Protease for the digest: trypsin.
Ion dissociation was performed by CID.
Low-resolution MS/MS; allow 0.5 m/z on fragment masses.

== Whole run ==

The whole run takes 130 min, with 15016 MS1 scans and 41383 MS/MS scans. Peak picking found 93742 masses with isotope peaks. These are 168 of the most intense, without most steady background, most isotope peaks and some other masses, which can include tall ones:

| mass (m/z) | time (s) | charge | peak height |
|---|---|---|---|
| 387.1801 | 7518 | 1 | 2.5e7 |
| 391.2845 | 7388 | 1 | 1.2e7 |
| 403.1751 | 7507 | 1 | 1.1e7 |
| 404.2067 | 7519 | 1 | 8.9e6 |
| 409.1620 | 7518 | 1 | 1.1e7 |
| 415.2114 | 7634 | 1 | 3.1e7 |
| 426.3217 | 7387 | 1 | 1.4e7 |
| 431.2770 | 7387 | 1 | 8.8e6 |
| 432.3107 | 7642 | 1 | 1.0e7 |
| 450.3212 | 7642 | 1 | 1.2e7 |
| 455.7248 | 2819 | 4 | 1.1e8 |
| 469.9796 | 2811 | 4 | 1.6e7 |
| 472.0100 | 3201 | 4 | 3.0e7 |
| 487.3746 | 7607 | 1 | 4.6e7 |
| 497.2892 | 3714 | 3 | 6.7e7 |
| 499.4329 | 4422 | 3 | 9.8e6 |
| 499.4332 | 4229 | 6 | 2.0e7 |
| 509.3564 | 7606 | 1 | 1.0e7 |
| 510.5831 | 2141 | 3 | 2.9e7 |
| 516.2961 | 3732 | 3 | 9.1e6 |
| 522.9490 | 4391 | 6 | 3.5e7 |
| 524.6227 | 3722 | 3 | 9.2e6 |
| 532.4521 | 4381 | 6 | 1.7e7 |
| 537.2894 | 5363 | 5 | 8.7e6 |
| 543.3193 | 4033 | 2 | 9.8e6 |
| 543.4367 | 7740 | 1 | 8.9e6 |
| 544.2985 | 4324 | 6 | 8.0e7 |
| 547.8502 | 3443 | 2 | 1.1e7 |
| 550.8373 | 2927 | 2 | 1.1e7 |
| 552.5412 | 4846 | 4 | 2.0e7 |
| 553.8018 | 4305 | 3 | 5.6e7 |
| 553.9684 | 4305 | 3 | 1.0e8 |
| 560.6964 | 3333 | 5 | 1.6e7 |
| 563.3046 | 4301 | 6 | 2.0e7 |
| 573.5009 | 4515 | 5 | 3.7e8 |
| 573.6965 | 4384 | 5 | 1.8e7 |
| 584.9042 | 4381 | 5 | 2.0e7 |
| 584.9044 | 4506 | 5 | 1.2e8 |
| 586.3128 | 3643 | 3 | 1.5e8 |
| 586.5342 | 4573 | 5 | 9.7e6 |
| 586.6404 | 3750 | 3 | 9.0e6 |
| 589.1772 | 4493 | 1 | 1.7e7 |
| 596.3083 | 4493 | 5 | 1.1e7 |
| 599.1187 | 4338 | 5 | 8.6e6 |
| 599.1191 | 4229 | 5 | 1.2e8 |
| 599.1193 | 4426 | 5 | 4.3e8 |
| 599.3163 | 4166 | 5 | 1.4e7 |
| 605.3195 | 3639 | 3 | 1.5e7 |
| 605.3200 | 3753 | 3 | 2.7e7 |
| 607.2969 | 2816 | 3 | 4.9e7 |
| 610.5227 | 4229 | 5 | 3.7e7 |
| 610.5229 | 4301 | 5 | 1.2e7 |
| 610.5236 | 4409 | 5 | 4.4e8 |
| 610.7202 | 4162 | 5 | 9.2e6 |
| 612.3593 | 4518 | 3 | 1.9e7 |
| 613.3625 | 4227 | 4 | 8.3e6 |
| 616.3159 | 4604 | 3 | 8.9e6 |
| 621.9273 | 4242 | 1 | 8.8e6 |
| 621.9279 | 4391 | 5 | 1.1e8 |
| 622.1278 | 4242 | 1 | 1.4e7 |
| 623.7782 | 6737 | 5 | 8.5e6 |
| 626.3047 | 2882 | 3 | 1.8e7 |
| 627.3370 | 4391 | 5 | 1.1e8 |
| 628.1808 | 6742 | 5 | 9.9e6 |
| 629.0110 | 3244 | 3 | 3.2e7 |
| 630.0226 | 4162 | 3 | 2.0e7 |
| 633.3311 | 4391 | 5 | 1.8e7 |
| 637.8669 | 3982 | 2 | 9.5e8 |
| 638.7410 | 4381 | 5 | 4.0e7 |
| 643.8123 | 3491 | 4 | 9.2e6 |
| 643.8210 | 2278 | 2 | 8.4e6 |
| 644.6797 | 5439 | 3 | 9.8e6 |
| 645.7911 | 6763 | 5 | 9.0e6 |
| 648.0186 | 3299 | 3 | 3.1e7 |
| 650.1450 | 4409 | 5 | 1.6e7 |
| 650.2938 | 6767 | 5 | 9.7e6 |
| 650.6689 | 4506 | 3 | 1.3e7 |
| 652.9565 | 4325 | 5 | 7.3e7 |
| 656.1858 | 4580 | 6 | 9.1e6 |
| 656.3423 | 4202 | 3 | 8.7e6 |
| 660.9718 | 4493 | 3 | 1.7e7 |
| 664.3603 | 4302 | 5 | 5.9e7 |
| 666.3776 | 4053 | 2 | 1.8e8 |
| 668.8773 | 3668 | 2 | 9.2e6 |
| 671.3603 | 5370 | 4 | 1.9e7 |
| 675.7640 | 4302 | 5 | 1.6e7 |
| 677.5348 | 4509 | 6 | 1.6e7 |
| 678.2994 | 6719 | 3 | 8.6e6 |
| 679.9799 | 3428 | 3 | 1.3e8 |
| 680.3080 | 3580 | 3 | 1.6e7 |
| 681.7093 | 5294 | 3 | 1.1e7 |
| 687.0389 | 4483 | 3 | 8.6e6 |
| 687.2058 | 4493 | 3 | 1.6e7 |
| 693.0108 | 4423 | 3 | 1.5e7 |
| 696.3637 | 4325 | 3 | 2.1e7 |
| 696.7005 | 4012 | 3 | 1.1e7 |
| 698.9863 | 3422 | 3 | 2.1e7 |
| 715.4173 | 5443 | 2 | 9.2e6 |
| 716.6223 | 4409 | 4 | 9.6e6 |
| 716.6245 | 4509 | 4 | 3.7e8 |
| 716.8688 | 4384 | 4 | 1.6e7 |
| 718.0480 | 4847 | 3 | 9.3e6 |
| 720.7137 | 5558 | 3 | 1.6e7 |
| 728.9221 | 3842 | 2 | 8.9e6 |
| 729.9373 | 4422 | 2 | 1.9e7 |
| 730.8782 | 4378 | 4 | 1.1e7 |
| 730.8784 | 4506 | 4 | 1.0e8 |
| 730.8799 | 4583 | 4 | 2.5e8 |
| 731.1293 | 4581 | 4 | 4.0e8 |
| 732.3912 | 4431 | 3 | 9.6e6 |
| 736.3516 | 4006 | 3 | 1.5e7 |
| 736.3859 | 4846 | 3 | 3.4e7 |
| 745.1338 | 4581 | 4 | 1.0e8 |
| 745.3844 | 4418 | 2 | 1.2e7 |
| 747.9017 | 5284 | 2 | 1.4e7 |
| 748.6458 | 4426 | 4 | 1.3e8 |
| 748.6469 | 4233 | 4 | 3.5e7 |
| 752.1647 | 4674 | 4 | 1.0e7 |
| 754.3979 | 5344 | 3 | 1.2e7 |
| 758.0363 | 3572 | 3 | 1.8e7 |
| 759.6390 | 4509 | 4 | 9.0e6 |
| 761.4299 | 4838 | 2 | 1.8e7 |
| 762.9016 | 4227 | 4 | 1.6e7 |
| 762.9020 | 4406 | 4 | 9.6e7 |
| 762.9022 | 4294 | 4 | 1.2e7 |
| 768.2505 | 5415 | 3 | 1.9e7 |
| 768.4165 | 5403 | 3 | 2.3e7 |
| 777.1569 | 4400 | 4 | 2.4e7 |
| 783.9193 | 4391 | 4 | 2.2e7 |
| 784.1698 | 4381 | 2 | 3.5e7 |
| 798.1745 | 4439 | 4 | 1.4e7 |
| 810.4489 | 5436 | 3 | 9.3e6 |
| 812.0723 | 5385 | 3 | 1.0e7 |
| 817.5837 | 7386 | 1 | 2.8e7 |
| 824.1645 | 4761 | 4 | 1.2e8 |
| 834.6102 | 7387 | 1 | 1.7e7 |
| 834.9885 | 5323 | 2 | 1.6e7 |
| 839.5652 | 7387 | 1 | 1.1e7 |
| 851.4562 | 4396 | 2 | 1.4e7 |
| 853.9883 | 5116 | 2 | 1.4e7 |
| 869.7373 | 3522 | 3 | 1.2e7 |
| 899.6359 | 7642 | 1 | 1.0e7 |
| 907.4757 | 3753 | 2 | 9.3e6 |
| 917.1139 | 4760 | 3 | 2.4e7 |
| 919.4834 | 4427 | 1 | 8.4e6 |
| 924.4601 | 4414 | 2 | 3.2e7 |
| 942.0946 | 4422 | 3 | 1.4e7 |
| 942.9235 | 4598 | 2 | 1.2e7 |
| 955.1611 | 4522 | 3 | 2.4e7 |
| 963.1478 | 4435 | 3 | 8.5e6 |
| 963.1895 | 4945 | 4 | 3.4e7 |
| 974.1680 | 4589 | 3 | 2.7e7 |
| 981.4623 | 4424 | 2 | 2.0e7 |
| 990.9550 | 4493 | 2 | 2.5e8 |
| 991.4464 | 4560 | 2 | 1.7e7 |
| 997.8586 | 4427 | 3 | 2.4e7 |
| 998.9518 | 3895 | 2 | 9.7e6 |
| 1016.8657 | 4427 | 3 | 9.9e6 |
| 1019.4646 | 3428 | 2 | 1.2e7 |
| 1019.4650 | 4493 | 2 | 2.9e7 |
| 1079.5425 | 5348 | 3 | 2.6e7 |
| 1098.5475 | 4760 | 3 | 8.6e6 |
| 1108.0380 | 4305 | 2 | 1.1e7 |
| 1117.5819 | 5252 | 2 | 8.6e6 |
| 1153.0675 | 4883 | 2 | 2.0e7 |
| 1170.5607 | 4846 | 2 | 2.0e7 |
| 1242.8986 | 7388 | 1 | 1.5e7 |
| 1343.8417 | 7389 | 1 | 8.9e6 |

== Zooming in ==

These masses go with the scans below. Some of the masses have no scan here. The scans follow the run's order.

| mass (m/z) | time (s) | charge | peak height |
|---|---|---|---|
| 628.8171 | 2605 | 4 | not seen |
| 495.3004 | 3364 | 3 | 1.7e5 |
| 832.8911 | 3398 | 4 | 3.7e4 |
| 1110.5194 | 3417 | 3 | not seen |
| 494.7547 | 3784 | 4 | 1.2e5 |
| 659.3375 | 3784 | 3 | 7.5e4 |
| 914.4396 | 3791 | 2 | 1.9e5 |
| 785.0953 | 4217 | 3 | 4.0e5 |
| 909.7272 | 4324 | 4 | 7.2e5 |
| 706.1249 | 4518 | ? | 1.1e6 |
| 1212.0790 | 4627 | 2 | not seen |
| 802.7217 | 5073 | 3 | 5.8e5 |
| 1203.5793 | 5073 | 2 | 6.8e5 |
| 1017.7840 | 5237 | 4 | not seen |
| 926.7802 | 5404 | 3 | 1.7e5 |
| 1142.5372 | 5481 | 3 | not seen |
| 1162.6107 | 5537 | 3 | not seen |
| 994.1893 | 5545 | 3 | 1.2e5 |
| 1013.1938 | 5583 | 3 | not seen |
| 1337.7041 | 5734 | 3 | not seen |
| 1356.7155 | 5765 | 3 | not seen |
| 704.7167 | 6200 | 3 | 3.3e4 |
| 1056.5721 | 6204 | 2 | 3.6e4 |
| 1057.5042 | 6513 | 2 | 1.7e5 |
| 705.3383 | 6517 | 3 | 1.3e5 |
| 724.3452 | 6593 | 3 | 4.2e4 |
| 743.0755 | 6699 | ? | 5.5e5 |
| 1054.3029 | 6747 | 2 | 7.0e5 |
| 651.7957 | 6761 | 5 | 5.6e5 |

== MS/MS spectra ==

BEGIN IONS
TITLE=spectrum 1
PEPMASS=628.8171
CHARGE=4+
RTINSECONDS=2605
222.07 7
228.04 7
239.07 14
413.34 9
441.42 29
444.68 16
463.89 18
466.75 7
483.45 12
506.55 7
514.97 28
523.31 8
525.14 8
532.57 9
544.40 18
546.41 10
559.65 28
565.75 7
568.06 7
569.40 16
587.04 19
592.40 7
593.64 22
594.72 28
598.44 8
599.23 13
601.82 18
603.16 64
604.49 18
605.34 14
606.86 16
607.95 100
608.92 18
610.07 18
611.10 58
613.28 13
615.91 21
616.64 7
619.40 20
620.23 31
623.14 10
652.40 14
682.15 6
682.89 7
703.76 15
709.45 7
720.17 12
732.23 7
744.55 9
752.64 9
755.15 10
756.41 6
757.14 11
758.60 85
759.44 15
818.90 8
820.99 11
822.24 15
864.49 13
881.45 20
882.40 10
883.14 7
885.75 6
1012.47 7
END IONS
Peak identities: 239.07 = b2+ | 544.40 = y9++ | 652.40 = y11++ | 720.17 = y18+++ | 758.60 = y19+++ | 820.99 = y14++
Suggested sequence: THDLYIQSHISENREEIEAVK via the M+1 peak
Chance of being right: 80%
Competing matches: THDLYIQ[Deamidated]SHISENREEIEAVK (10%); something else (10%)

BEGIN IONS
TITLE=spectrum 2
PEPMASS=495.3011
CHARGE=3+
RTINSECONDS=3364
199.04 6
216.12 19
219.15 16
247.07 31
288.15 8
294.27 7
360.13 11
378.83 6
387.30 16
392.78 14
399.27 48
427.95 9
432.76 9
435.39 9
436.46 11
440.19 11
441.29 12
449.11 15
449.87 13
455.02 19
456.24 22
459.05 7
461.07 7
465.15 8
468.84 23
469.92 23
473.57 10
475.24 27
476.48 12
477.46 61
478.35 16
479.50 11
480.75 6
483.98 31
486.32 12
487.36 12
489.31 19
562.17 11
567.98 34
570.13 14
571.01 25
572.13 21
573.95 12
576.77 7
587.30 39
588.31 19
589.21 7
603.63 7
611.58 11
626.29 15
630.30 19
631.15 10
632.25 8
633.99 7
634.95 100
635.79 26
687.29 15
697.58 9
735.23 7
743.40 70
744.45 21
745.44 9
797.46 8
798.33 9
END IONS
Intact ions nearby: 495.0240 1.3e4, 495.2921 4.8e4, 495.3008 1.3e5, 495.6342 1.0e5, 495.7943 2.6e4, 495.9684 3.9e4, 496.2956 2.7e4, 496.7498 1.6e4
Peak identities: 199.04 = b2-NH3+ | 216.12 = b2+ | 288.15 = y2+ | 294.27 = y5++ | 387.30 = y3+ | 392.78 = b7++ | 399.27 = y7++ | 483.98 = b9-H2O++ | 587.30 = y5+ | 588.31 = y5+ isotope | 634.95 = y11++ | 687.29 = b6+ | 797.46 = y7+
Suggested sequence: SQETKIPISLVLR
Chance of being right: 99%

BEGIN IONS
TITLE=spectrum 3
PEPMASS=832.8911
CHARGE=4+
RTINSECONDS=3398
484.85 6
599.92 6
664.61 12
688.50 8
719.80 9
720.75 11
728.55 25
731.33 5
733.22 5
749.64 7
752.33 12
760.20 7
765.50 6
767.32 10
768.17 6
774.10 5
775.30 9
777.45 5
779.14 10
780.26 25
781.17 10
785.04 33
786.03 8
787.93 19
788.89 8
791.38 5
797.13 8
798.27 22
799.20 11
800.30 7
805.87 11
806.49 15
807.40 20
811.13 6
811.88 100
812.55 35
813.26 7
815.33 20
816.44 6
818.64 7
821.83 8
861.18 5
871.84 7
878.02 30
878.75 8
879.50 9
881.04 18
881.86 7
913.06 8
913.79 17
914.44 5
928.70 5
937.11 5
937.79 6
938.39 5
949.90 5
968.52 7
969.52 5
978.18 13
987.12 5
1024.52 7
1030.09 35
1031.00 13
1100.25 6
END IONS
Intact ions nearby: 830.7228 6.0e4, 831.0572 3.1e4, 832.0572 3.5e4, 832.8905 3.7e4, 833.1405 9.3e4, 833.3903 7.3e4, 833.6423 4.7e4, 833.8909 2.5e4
Peak identities: 664.61 = y13++ | 728.55 = y14++ | 752.33 = b12++ | 767.32 = y8-NH3+ | 768.17 = y8-NH3+ isotope | 785.04 = y15++ | 787.93 = b13++ | 805.87 = y22+++ | 878.02 = y16++ | 881.04 = b14++ | 913.79 = y17++ | 914.44 = b7+ | 968.52 = y10+ | 969.52 = y10+ isotope | 978.18 = y18++ | 1030.09 = y27+++ | 1100.25 = y20++
Suggested sequence: LQQIC[Carbamidomethyl]RDSEDEEAWIQETEPSAASTHLGK
Chance of being right: 99%

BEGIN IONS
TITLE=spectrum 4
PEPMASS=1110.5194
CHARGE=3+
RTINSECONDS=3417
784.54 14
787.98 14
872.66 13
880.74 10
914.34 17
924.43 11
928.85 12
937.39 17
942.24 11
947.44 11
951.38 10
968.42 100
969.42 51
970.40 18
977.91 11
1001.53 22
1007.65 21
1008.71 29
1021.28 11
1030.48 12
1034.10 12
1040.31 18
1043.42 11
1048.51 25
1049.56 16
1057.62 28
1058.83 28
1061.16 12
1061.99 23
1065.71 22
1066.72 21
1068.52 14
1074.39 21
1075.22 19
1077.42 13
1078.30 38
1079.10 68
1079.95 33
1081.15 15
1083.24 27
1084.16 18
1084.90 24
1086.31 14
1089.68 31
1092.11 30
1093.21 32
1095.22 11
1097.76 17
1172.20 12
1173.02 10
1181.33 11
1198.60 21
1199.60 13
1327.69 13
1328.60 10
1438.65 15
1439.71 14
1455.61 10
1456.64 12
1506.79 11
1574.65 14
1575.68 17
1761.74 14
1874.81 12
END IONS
Peak identities: 784.54 = y8+ | 787.98 = b13++ | 880.74 = b14++ | 914.34 = b7+ | 937.39 = b15++ | 968.42 = y10+ | 969.42 = y10+ isotope | 977.91 = y18++ | 1001.53 = b8+ or b16++ | 1172.20 = b19-H2O++ | 1181.33 = b19++ | 1198.60 = y12+ | 1199.60 = y12+ isotope | 1327.69 = y13+ | 1328.60 = y13+ isotope | 1455.61 = y14+ | 1506.79 = b26++ | 1574.65 = b13+ | 1575.68 = b13+ isotope
Suggested sequence: LQQIC[Carbamidomethyl]RDSEDEEAWIQETEPSAASTHLGK via the M+1 peak
Chance of being right: 90%

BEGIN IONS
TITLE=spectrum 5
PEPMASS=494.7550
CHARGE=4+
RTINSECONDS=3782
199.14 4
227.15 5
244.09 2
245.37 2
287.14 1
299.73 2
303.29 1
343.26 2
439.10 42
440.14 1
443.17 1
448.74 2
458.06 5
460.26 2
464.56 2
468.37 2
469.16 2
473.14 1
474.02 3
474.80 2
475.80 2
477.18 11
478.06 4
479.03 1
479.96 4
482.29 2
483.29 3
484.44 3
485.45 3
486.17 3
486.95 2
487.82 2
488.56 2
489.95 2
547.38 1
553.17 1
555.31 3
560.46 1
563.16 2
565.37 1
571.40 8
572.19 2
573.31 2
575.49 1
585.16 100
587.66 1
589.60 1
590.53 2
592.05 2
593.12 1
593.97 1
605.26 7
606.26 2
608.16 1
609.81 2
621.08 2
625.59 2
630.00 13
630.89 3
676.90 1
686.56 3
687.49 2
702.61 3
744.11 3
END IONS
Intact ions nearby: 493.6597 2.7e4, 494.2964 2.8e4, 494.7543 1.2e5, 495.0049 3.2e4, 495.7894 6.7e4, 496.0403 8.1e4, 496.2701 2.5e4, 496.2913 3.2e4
Peak identities: 244.09 = y2+ | 343.26 = y3+ | 474.02 = b4+ | 605.26 = y5+ | 606.26 = y5+ isotope | 630.00 = b11++ or b6+
Suggested sequence: DSRDVGEEKELLDFVPK
Chance of being right: 99%

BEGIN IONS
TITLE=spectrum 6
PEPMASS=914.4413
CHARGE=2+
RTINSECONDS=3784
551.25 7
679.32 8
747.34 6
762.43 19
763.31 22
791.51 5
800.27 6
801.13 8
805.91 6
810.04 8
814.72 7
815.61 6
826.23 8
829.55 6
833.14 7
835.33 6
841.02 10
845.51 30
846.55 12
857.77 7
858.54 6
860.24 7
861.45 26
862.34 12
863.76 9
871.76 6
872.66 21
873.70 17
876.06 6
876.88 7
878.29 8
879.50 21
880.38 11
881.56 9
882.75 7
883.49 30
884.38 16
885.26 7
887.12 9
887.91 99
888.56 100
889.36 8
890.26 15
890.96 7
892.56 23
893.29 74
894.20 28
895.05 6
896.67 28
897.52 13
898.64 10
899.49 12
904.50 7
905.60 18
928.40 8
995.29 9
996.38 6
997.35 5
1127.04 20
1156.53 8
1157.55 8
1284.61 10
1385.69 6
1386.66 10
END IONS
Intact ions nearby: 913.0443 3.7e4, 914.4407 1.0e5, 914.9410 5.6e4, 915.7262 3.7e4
Peak identities: 551.25 = y4+ | 679.32 = y5+ | 826.23 = y6+ | 883.49 = y7+ | 884.38 = y7+ isotope | 905.60 = parent-H2O++ | 928.40 = b8-NH3+ | 1156.53 = y9+ | 1284.61 = y10+ | 1385.69 = y11+
Suggested sequence: [Carbamidomethyl]-GNTLTQC[Carbamidomethyl]LGFQEFQK
Chance of being right: 35%
Competing matches: something else (65%)

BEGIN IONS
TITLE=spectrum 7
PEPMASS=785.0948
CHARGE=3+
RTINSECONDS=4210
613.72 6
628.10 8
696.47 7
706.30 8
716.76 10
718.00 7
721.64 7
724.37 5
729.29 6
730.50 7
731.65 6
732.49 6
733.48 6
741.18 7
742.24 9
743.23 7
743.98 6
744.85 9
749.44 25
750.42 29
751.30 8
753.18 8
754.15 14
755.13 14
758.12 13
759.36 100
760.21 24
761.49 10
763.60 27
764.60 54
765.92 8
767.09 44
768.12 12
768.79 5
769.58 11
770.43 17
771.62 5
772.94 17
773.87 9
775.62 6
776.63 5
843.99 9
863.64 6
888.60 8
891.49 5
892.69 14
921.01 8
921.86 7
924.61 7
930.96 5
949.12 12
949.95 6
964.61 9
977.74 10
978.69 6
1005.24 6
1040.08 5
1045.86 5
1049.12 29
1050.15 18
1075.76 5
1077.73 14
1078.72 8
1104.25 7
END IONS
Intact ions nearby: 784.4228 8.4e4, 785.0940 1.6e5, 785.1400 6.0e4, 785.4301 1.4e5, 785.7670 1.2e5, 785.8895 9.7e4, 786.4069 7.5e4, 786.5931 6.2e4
Peak identities: 696.47 = y6+ | 772.94 = b14++ | 892.69 = y16++ | 924.61 = y8+ | 949.12 = y17++ | 1049.12 = y19++
Suggested sequence: [Carbamidomethyl]-AQSLLSTDREASIDILHSIVK
Chance of being right: 30%
Competing matches: something else (70%)

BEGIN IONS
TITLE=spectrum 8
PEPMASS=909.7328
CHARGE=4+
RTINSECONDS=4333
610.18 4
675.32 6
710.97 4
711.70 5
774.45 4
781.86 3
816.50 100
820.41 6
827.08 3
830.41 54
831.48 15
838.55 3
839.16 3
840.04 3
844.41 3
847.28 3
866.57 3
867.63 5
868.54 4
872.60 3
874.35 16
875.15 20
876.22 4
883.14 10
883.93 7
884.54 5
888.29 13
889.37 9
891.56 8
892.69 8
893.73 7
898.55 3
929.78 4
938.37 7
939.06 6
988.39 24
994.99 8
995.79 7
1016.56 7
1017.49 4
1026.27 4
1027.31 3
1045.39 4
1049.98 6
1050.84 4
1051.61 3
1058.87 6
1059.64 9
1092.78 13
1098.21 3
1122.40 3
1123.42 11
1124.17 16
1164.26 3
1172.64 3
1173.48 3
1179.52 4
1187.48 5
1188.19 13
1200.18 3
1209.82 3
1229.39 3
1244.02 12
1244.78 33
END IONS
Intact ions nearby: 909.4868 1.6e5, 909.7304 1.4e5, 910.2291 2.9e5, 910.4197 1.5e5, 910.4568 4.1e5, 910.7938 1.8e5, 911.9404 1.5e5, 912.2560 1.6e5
Peak identities: 675.32 = y6+ | 774.45 = y7+ | 830.41 = y23+++ | 888.29 = y8+ | 889.37 = y8+ isotope | 1059.64 = y19++ | 1179.52 = y11+ | 1244.78 = y23++
Suggested sequence: [Carbamidomethyl]-KGNTALHIAALAGQDEVVRELVNYGANVNAQSQK
Chance of being right: 25%
Competing matches: KGNTALH[Carbamidomethyl]IAALAGQDEVVRELVNYGANVNAQSQK (5%); something else (70%)
The site of the modification is ambiguous.

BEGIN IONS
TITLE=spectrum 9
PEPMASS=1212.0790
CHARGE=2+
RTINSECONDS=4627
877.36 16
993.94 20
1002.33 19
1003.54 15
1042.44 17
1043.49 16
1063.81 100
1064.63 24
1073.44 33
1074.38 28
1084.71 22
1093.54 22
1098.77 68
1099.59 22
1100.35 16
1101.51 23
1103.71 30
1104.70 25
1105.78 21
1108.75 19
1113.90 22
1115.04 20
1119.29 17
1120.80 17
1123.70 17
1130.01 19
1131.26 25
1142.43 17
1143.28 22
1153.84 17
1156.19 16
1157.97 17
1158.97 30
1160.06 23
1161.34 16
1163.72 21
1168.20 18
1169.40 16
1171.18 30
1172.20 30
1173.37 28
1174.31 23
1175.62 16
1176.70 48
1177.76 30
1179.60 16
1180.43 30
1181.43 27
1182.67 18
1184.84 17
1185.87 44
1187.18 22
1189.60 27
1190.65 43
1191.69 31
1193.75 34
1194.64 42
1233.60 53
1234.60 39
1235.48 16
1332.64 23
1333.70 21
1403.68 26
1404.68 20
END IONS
Peak identities: 877.36 = y7+ | 1002.33 = b8-NH3+ | 1073.44 = b9-NH3+ | 1074.38 = b9-NH3+ isotope | 1189.60 = b10+ | 1233.60 = y10+ | 1234.60 = y10+ isotope | 1332.64 = y11+ | 1333.70 = y11+ isotope | 1403.68 = y12+ | 1404.68 = y12+ isotope
Suggested sequence: QQDFEEELAVNEIM[Oxidation]LNNLEK via the M+1 peak
Chance of being right: 60%
Competing matches: something else (40%)

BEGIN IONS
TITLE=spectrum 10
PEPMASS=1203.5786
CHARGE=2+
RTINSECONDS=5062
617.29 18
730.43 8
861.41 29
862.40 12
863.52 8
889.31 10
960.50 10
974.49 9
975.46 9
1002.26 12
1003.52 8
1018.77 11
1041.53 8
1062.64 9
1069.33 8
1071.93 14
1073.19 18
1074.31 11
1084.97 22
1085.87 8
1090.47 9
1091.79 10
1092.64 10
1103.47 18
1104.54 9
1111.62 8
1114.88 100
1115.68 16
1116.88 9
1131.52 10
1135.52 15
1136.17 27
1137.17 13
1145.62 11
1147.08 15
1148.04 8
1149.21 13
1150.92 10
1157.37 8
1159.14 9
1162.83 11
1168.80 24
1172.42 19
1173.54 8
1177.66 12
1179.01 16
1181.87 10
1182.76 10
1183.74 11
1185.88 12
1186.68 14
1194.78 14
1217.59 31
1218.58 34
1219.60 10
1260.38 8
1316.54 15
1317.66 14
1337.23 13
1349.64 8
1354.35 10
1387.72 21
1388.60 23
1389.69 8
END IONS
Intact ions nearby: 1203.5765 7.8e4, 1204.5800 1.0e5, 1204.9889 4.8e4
Peak identities: 617.29 = y5+ | 730.43 = y6+ | 861.41 = y7+ | 862.40 = y7+ isotope | 889.31 = b7-NH3+ | 974.49 = y8+ | 1090.47 = b9+ | 1103.47 = y9+ | 1104.54 = y9+ isotope | 1194.78 = parent-H2O++ | 1217.59 = y10+ | 1316.54 = y11+ | 1317.66 = y11+ isotope | 1387.72 = y12+ | 1388.60 = y12+ isotope
Suggested sequence: QQDFEEELAVNEIMLNNLEK
Chance of being right: 90%

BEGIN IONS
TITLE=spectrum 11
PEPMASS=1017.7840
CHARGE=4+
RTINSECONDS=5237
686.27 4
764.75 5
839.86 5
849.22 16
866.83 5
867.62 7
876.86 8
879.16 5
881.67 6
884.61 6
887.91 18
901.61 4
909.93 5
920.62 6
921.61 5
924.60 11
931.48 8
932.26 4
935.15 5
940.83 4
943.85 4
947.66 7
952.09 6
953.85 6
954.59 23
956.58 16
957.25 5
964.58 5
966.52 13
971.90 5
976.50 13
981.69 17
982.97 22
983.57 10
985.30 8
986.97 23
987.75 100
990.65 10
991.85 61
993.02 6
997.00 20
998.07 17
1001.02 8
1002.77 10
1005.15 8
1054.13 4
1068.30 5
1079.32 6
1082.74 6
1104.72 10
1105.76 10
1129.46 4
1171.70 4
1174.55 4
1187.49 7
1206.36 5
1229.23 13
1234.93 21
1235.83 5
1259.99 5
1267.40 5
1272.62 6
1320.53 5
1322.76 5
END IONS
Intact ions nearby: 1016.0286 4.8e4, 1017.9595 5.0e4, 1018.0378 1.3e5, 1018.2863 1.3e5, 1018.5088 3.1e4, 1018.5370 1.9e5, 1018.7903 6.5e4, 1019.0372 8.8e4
Peak identities: nothing assigned
Suggested sequence: unknown

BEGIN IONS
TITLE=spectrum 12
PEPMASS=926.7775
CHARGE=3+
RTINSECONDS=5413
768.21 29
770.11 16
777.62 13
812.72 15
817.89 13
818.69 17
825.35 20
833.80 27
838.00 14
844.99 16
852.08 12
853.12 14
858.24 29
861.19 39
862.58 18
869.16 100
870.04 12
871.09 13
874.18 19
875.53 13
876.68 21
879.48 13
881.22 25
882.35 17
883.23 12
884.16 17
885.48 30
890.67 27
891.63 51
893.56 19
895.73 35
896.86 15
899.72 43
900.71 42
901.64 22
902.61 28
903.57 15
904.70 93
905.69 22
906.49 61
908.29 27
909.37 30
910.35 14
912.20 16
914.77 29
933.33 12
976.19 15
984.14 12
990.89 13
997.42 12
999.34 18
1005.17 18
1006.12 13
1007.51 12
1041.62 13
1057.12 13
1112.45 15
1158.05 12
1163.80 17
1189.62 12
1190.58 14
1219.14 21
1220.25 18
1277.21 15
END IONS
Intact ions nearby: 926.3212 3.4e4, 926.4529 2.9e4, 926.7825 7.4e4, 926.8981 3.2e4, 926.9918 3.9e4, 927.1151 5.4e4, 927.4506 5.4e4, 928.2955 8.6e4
Peak identities: nothing assigned
Suggested sequence: no reliable match

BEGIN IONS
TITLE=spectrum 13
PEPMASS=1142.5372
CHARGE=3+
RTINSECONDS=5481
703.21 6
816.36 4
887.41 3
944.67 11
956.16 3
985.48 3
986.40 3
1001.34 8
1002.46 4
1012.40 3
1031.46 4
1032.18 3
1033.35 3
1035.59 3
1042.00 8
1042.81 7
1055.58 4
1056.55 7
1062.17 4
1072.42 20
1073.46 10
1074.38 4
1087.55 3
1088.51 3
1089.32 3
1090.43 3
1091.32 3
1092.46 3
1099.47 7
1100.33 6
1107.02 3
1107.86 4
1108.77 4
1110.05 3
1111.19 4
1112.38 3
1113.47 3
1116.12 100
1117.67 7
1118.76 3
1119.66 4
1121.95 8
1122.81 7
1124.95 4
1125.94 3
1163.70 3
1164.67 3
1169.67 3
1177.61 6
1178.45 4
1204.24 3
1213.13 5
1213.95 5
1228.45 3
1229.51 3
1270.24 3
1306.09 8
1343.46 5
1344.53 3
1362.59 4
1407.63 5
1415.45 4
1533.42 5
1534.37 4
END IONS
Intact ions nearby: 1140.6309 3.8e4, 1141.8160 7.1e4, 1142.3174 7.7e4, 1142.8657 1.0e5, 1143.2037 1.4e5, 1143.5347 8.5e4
Peak identities: 703.21 = y6+ | 816.36 = y7+ | 887.41 = y8+ | 1001.34 = y9+ | 1002.46 = y9+ isotope | 1072.42 = y10+ | 1073.46 = y10+ isotope | 1088.51 = b9+ | 1228.45 = y12+ | 1229.51 = y12+ isotope | 1343.46 = y13+ | 1344.53 = y13+ isotope
Suggested sequence: [Carbamidomethyl]-VGPDTERIYDDDFFQNLDGVANALDNIDAR
Chance of being right: 25%
Competing matches: VGPD[Carbamidomethyl]TERIYDDDFFQNLDGVANALDNIDAR (5%); something else (70%)
The site of the modification is ambiguous.

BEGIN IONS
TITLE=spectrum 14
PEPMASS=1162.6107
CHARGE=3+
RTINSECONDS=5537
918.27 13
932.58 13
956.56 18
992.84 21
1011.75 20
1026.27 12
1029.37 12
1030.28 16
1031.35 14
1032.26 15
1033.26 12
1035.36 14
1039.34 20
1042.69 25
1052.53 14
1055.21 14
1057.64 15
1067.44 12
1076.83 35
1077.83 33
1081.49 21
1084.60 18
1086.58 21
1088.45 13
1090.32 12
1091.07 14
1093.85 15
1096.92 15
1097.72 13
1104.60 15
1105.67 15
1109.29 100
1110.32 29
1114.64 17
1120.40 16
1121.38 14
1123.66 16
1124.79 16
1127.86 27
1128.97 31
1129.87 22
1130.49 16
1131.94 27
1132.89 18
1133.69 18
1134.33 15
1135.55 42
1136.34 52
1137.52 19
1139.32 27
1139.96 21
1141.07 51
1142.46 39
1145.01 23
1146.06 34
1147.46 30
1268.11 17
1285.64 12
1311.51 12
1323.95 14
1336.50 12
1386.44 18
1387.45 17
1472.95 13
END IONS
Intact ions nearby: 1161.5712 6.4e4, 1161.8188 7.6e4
Peak identities: 1114.64 = b20++ | 1323.95 = y23++
Suggested sequence: IEGLQSLVNLRELYLSNN[Deamidated]GIEVIEGLENNNK
Chance of being right: 15%
Competing matches: IEGLQSLVNLRELYLSNNGIEVIEGLEN[Deamidated]NNK (5%); IEGLQSLVNLRELYLSNNGIEVIEGLENN[Deamidated]NK (5%); IEGLQSLVNLRELYLSNNGIEVIEGLENNN[Deamidated]K (5%); something else (70%)
The site of the modification is ambiguous.

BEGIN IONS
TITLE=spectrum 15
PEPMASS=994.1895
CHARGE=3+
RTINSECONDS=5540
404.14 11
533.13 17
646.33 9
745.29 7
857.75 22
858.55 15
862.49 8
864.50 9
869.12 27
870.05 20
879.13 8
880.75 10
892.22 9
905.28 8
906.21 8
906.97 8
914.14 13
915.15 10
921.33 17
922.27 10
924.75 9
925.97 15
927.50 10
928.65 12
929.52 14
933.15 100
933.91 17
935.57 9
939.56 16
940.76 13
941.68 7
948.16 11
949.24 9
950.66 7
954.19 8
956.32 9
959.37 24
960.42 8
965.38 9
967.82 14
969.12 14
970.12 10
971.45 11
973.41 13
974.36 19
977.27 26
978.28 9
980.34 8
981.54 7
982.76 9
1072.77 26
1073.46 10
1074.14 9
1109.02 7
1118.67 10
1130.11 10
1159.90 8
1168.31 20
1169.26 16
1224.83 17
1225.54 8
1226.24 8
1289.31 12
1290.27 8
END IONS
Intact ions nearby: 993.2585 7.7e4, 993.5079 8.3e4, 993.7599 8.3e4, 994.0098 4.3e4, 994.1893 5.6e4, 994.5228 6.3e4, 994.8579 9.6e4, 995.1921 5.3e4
Peak identities: 404.14 = y3+ | 533.13 = y4+ | 646.33 = y5+ | 745.29 = y6+ | 1118.67 = b20++ | 1168.31 = b21++ | 1224.83 = b22++ | 1289.31 = b23++
Suggested sequence: VILQAANSDIQQAWVQDINQVLETQR
Chance of being right: 60%
Competing matches: something else (40%)

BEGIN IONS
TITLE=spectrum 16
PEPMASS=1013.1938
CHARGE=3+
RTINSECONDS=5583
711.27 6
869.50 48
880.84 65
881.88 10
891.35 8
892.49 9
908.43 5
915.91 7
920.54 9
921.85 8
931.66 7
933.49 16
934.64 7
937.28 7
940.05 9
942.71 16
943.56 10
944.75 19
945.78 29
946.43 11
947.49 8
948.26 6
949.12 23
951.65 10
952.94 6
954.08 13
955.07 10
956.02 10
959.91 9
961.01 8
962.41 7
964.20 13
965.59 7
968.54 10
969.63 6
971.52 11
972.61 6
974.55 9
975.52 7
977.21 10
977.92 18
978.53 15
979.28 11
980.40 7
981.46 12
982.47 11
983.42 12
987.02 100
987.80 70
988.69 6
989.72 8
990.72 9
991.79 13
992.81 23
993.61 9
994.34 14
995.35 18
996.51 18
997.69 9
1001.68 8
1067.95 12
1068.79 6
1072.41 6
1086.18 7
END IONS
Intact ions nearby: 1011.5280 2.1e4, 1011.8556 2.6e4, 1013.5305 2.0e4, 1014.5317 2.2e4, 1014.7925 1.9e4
Peak identities: nothing assigned
Suggested sequence: not identified

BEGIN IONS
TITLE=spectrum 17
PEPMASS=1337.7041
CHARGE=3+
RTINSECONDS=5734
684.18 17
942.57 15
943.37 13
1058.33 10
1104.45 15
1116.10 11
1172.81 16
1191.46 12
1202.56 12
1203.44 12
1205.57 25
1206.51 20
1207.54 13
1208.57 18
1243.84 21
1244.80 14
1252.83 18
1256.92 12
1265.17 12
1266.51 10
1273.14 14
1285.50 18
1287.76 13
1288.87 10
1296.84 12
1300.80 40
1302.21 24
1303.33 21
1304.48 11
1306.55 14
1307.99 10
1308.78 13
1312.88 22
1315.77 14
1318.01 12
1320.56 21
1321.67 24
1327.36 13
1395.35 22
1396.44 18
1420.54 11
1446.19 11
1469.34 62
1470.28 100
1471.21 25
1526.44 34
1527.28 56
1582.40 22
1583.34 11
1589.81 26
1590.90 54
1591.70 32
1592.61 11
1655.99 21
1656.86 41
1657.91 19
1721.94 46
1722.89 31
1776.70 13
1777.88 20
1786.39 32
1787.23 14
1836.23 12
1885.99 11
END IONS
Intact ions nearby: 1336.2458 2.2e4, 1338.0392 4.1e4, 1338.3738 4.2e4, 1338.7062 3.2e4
Peak identities: 1104.45 = y10+ | 1116.10 = y20++ | 1172.81 = y21++ | 1202.56 = b21-H2O++ | 1205.57 = y11+ | 1206.51 = y11+ isotope | 1208.57 = y22++ | 1243.84 = y23++ | 1287.76 = b23-H2O++ | 1296.84 = b23++ | 1320.56 = y12+ | 1469.34 = y27++ | 1526.44 = y28++ | 1589.81 = y15+ | 1655.99 = y30++
Suggested sequence: QLTVQMMQNPQILAALQERLDGLVDTPTGYIESLPK
Chance of being right: 90%

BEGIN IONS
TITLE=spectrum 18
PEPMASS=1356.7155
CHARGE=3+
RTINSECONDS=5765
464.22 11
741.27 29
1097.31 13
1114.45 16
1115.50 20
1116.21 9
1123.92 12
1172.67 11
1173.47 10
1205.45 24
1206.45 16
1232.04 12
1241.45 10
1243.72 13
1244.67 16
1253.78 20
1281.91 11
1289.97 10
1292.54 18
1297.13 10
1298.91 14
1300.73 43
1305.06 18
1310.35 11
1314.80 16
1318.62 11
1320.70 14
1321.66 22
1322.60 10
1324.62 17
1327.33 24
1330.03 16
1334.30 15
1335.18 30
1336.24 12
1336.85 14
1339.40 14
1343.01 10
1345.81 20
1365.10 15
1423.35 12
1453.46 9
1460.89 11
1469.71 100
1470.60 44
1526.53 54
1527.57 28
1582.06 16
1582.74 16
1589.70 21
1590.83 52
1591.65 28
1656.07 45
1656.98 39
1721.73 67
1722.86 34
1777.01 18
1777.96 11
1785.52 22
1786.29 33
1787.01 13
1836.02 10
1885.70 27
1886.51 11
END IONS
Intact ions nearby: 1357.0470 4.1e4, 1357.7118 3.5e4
Peak identities: 741.27 = b6-NH3+ | 1114.45 = b9-NH3+ | 1116.21 = y20++ | 1172.67 = y21++ | 1205.45 = y11+ | 1206.45 = y11+ isotope | 1243.72 = y23++ | 1320.70 = y12+ | 1423.35 = b25-H2O++ | 1469.71 = b12+ or y27++ | 1526.53 = y28++ | 1582.06 = b28++ or y29-NH3++ | 1582.74 = b13+ | 1589.70 = y15+ | 1590.83 = y29++ | 1656.07 = y30++ | 1721.73 = y31++ | 1785.52 = y32++ | 1885.70 = y34++
Suggested sequence: [Carbamidomethyl]-QLTVQMMQNPQILAALQERLDGLVDTPTGYIESLPK
Chance of being right: 25%
Competing matches: something else (75%)

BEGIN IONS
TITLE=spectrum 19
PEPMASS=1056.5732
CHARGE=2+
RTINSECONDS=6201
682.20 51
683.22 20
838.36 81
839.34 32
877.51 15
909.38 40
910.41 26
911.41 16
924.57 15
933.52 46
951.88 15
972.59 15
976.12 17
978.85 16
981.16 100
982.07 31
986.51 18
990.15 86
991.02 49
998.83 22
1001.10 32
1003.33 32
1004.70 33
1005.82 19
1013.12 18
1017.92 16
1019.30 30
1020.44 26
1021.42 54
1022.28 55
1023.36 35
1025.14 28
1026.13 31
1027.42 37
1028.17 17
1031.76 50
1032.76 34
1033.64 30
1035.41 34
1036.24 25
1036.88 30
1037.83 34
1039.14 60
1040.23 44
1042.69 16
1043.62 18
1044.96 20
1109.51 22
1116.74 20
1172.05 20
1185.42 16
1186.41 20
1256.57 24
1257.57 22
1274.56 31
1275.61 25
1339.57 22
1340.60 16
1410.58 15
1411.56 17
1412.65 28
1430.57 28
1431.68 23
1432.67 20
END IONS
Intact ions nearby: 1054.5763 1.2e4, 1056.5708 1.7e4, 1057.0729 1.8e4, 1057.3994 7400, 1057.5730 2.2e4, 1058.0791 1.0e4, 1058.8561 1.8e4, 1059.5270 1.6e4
Peak identities: 682.20 = y6+ | 683.22 = y6+ isotope | 838.36 = y8+ | 839.34 = y8+ isotope | 909.38 = y9+ | 910.41 = y9+ isotope | 933.52 = b19++ | 1003.33 = b10+ | 1022.28 = y10+ | 1023.36 = y10+ isotope | 1109.51 = y11+ | 1256.57 = b13-H2O+ | 1257.57 = b13-H2O+ isotope | 1274.56 = b13+ | 1275.61 = b13+ isotope | 1339.57 = y13+ | 1340.60 = y13+ isotope | 1410.58 = y14+ | 1412.65 = b15-H2O+ | 1430.57 = b15+ | 1431.68 = b15+ isotope
Suggested sequence: GTFLLGLAETSLAGVANHLLD
Chance of being right: 99%

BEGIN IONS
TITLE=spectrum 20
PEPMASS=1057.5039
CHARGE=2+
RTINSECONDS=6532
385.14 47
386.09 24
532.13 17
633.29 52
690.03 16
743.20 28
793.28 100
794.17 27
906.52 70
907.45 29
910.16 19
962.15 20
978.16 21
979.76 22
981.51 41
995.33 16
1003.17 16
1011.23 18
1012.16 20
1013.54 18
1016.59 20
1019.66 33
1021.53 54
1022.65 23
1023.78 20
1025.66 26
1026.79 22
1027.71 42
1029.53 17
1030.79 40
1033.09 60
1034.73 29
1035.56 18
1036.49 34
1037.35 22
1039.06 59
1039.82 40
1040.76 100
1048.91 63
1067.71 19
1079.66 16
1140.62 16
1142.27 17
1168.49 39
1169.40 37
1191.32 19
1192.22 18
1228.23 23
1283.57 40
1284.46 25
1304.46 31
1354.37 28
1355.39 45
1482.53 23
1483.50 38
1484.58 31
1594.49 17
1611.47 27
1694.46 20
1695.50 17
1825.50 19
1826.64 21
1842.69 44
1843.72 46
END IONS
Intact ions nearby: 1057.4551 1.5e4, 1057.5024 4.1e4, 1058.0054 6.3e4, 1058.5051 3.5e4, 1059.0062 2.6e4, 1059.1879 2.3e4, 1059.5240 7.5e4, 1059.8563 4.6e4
Peak identities: 385.14 = y3+ | 532.13 = y4+ | 633.29 = y5+ | 743.20 = b6-NH3+ | 793.28 = y6+ | 794.17 = y6+ isotope | 906.52 = y7+ | 907.45 = y7+ isotope | 1168.49 = y9+ | 1169.40 = y9+ isotope | 1191.32 = b10-NH3+ | 1283.57 = y10+ | 1284.46 = y10+ isotope | 1304.46 = b11-NH3+ | 1483.50 = y12+ | 1484.58 = y12+ isotope | 1842.69 = b15+ | 1843.72 = b15+ isotope
Suggested sequence: QNLFQEADDFLC[Carbamidomethyl]TFLPR
Chance of being right: 99%

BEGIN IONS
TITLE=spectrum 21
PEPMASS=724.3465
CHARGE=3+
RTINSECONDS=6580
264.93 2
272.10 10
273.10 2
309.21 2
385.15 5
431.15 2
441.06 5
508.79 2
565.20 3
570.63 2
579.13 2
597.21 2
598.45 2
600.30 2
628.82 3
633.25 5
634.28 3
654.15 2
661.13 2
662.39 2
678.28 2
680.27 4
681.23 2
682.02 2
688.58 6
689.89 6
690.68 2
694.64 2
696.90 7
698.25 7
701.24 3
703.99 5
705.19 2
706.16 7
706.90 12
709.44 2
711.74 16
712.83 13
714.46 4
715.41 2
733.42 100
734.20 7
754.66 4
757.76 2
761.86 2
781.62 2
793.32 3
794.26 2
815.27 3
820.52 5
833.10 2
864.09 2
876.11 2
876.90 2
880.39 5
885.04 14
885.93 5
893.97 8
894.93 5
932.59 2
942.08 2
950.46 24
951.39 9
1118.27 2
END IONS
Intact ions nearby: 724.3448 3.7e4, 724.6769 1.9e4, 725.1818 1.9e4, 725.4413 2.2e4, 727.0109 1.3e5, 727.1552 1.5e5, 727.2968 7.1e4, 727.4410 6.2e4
Peak identities: 272.10 = y2+ | 689.89 = b11++ | 733.42 = y12-H2O++ | 793.32 = y6+ | 820.52 = b13++ | 885.04 = b14-H2O++ | 893.97 = b14++ | 950.46 = b15++
Suggested sequence: [Carbamidomethyl]-QNLFQEADDFLC[Carbamidomethyl]TFLPR
Chance of being right: 70%
Competing matches: something else (30%)

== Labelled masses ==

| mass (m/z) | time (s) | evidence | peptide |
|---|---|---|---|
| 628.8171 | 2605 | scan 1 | THDLYIQSHISENREEIEAVK via the M+1 peak (modification uncertain) |
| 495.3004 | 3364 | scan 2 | SQETKIPISLVLR |
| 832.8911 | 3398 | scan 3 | LQQIC[Carbamidomethyl]RDSEDEEAWIQETEPSAASTHLGK |
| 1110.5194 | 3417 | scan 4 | LQQIC[Carbamidomethyl]RDSEDEEAWIQETEPSAASTHLGK via the M+1 peak |
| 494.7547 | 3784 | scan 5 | DSRDVGEEKELLDFVPK |
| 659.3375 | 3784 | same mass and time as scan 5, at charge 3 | DSRDVGEEKELLDFVPK |
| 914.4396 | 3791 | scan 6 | [Carbamidomethyl]-GNTLTQC[Carbamidomethyl]LGFQEFQK (only a guess) |
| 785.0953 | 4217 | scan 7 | [Carbamidomethyl]-AQSLLSTDREASIDILHSIVK (only a guess) |
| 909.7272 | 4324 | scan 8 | [Carbamidomethyl]-KGNTALHIAALAGQDEVVRELVNYGANVNAQSQK (only a guess) |
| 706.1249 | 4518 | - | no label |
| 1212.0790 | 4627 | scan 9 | QQDFEEELAVNEIM[Oxidation]LNNLEK via the M+1 peak (uncertain) |
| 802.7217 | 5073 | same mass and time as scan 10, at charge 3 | QQDFEEELAVNEIMLNNLEK |
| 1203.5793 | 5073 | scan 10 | QQDFEEELAVNEIMLNNLEK |
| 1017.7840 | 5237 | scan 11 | no label |
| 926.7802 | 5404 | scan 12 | no label |
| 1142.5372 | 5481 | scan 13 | [Carbamidomethyl]-VGPDTERIYDDDFFQNLDGVANALDNIDAR (only a guess) |
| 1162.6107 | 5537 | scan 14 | IEGLQSLVNLRELYLSNN[Deamidated]GIEVIEGLENNNK (only a guess) |
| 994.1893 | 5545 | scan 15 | VILQAANSDIQQAWVQDINQVLETQR (uncertain) |
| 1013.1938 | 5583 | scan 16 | no label |
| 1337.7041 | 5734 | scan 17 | QLTVQMMQNPQILAALQERLDGLVDTPTGYIESLPK |
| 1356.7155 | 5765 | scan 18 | [Carbamidomethyl]-QLTVQMMQNPQILAALQERLDGLVDTPTGYIESLPK (only a guess) |
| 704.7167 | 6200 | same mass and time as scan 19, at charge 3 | GTFLLGLAETSLAGVANHLLD |
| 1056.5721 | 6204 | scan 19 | GTFLLGLAETSLAGVANHLLD |
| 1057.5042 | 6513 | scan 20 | QNLFQEADDFLC[Carbamidomethyl]TFLPR |
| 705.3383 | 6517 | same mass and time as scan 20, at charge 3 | QNLFQEADDFLC[Carbamidomethyl]TFLPR |
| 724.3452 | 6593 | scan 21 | [Carbamidomethyl]-QNLFQEADDFLC[Carbamidomethyl]TFLPR (uncertain) |
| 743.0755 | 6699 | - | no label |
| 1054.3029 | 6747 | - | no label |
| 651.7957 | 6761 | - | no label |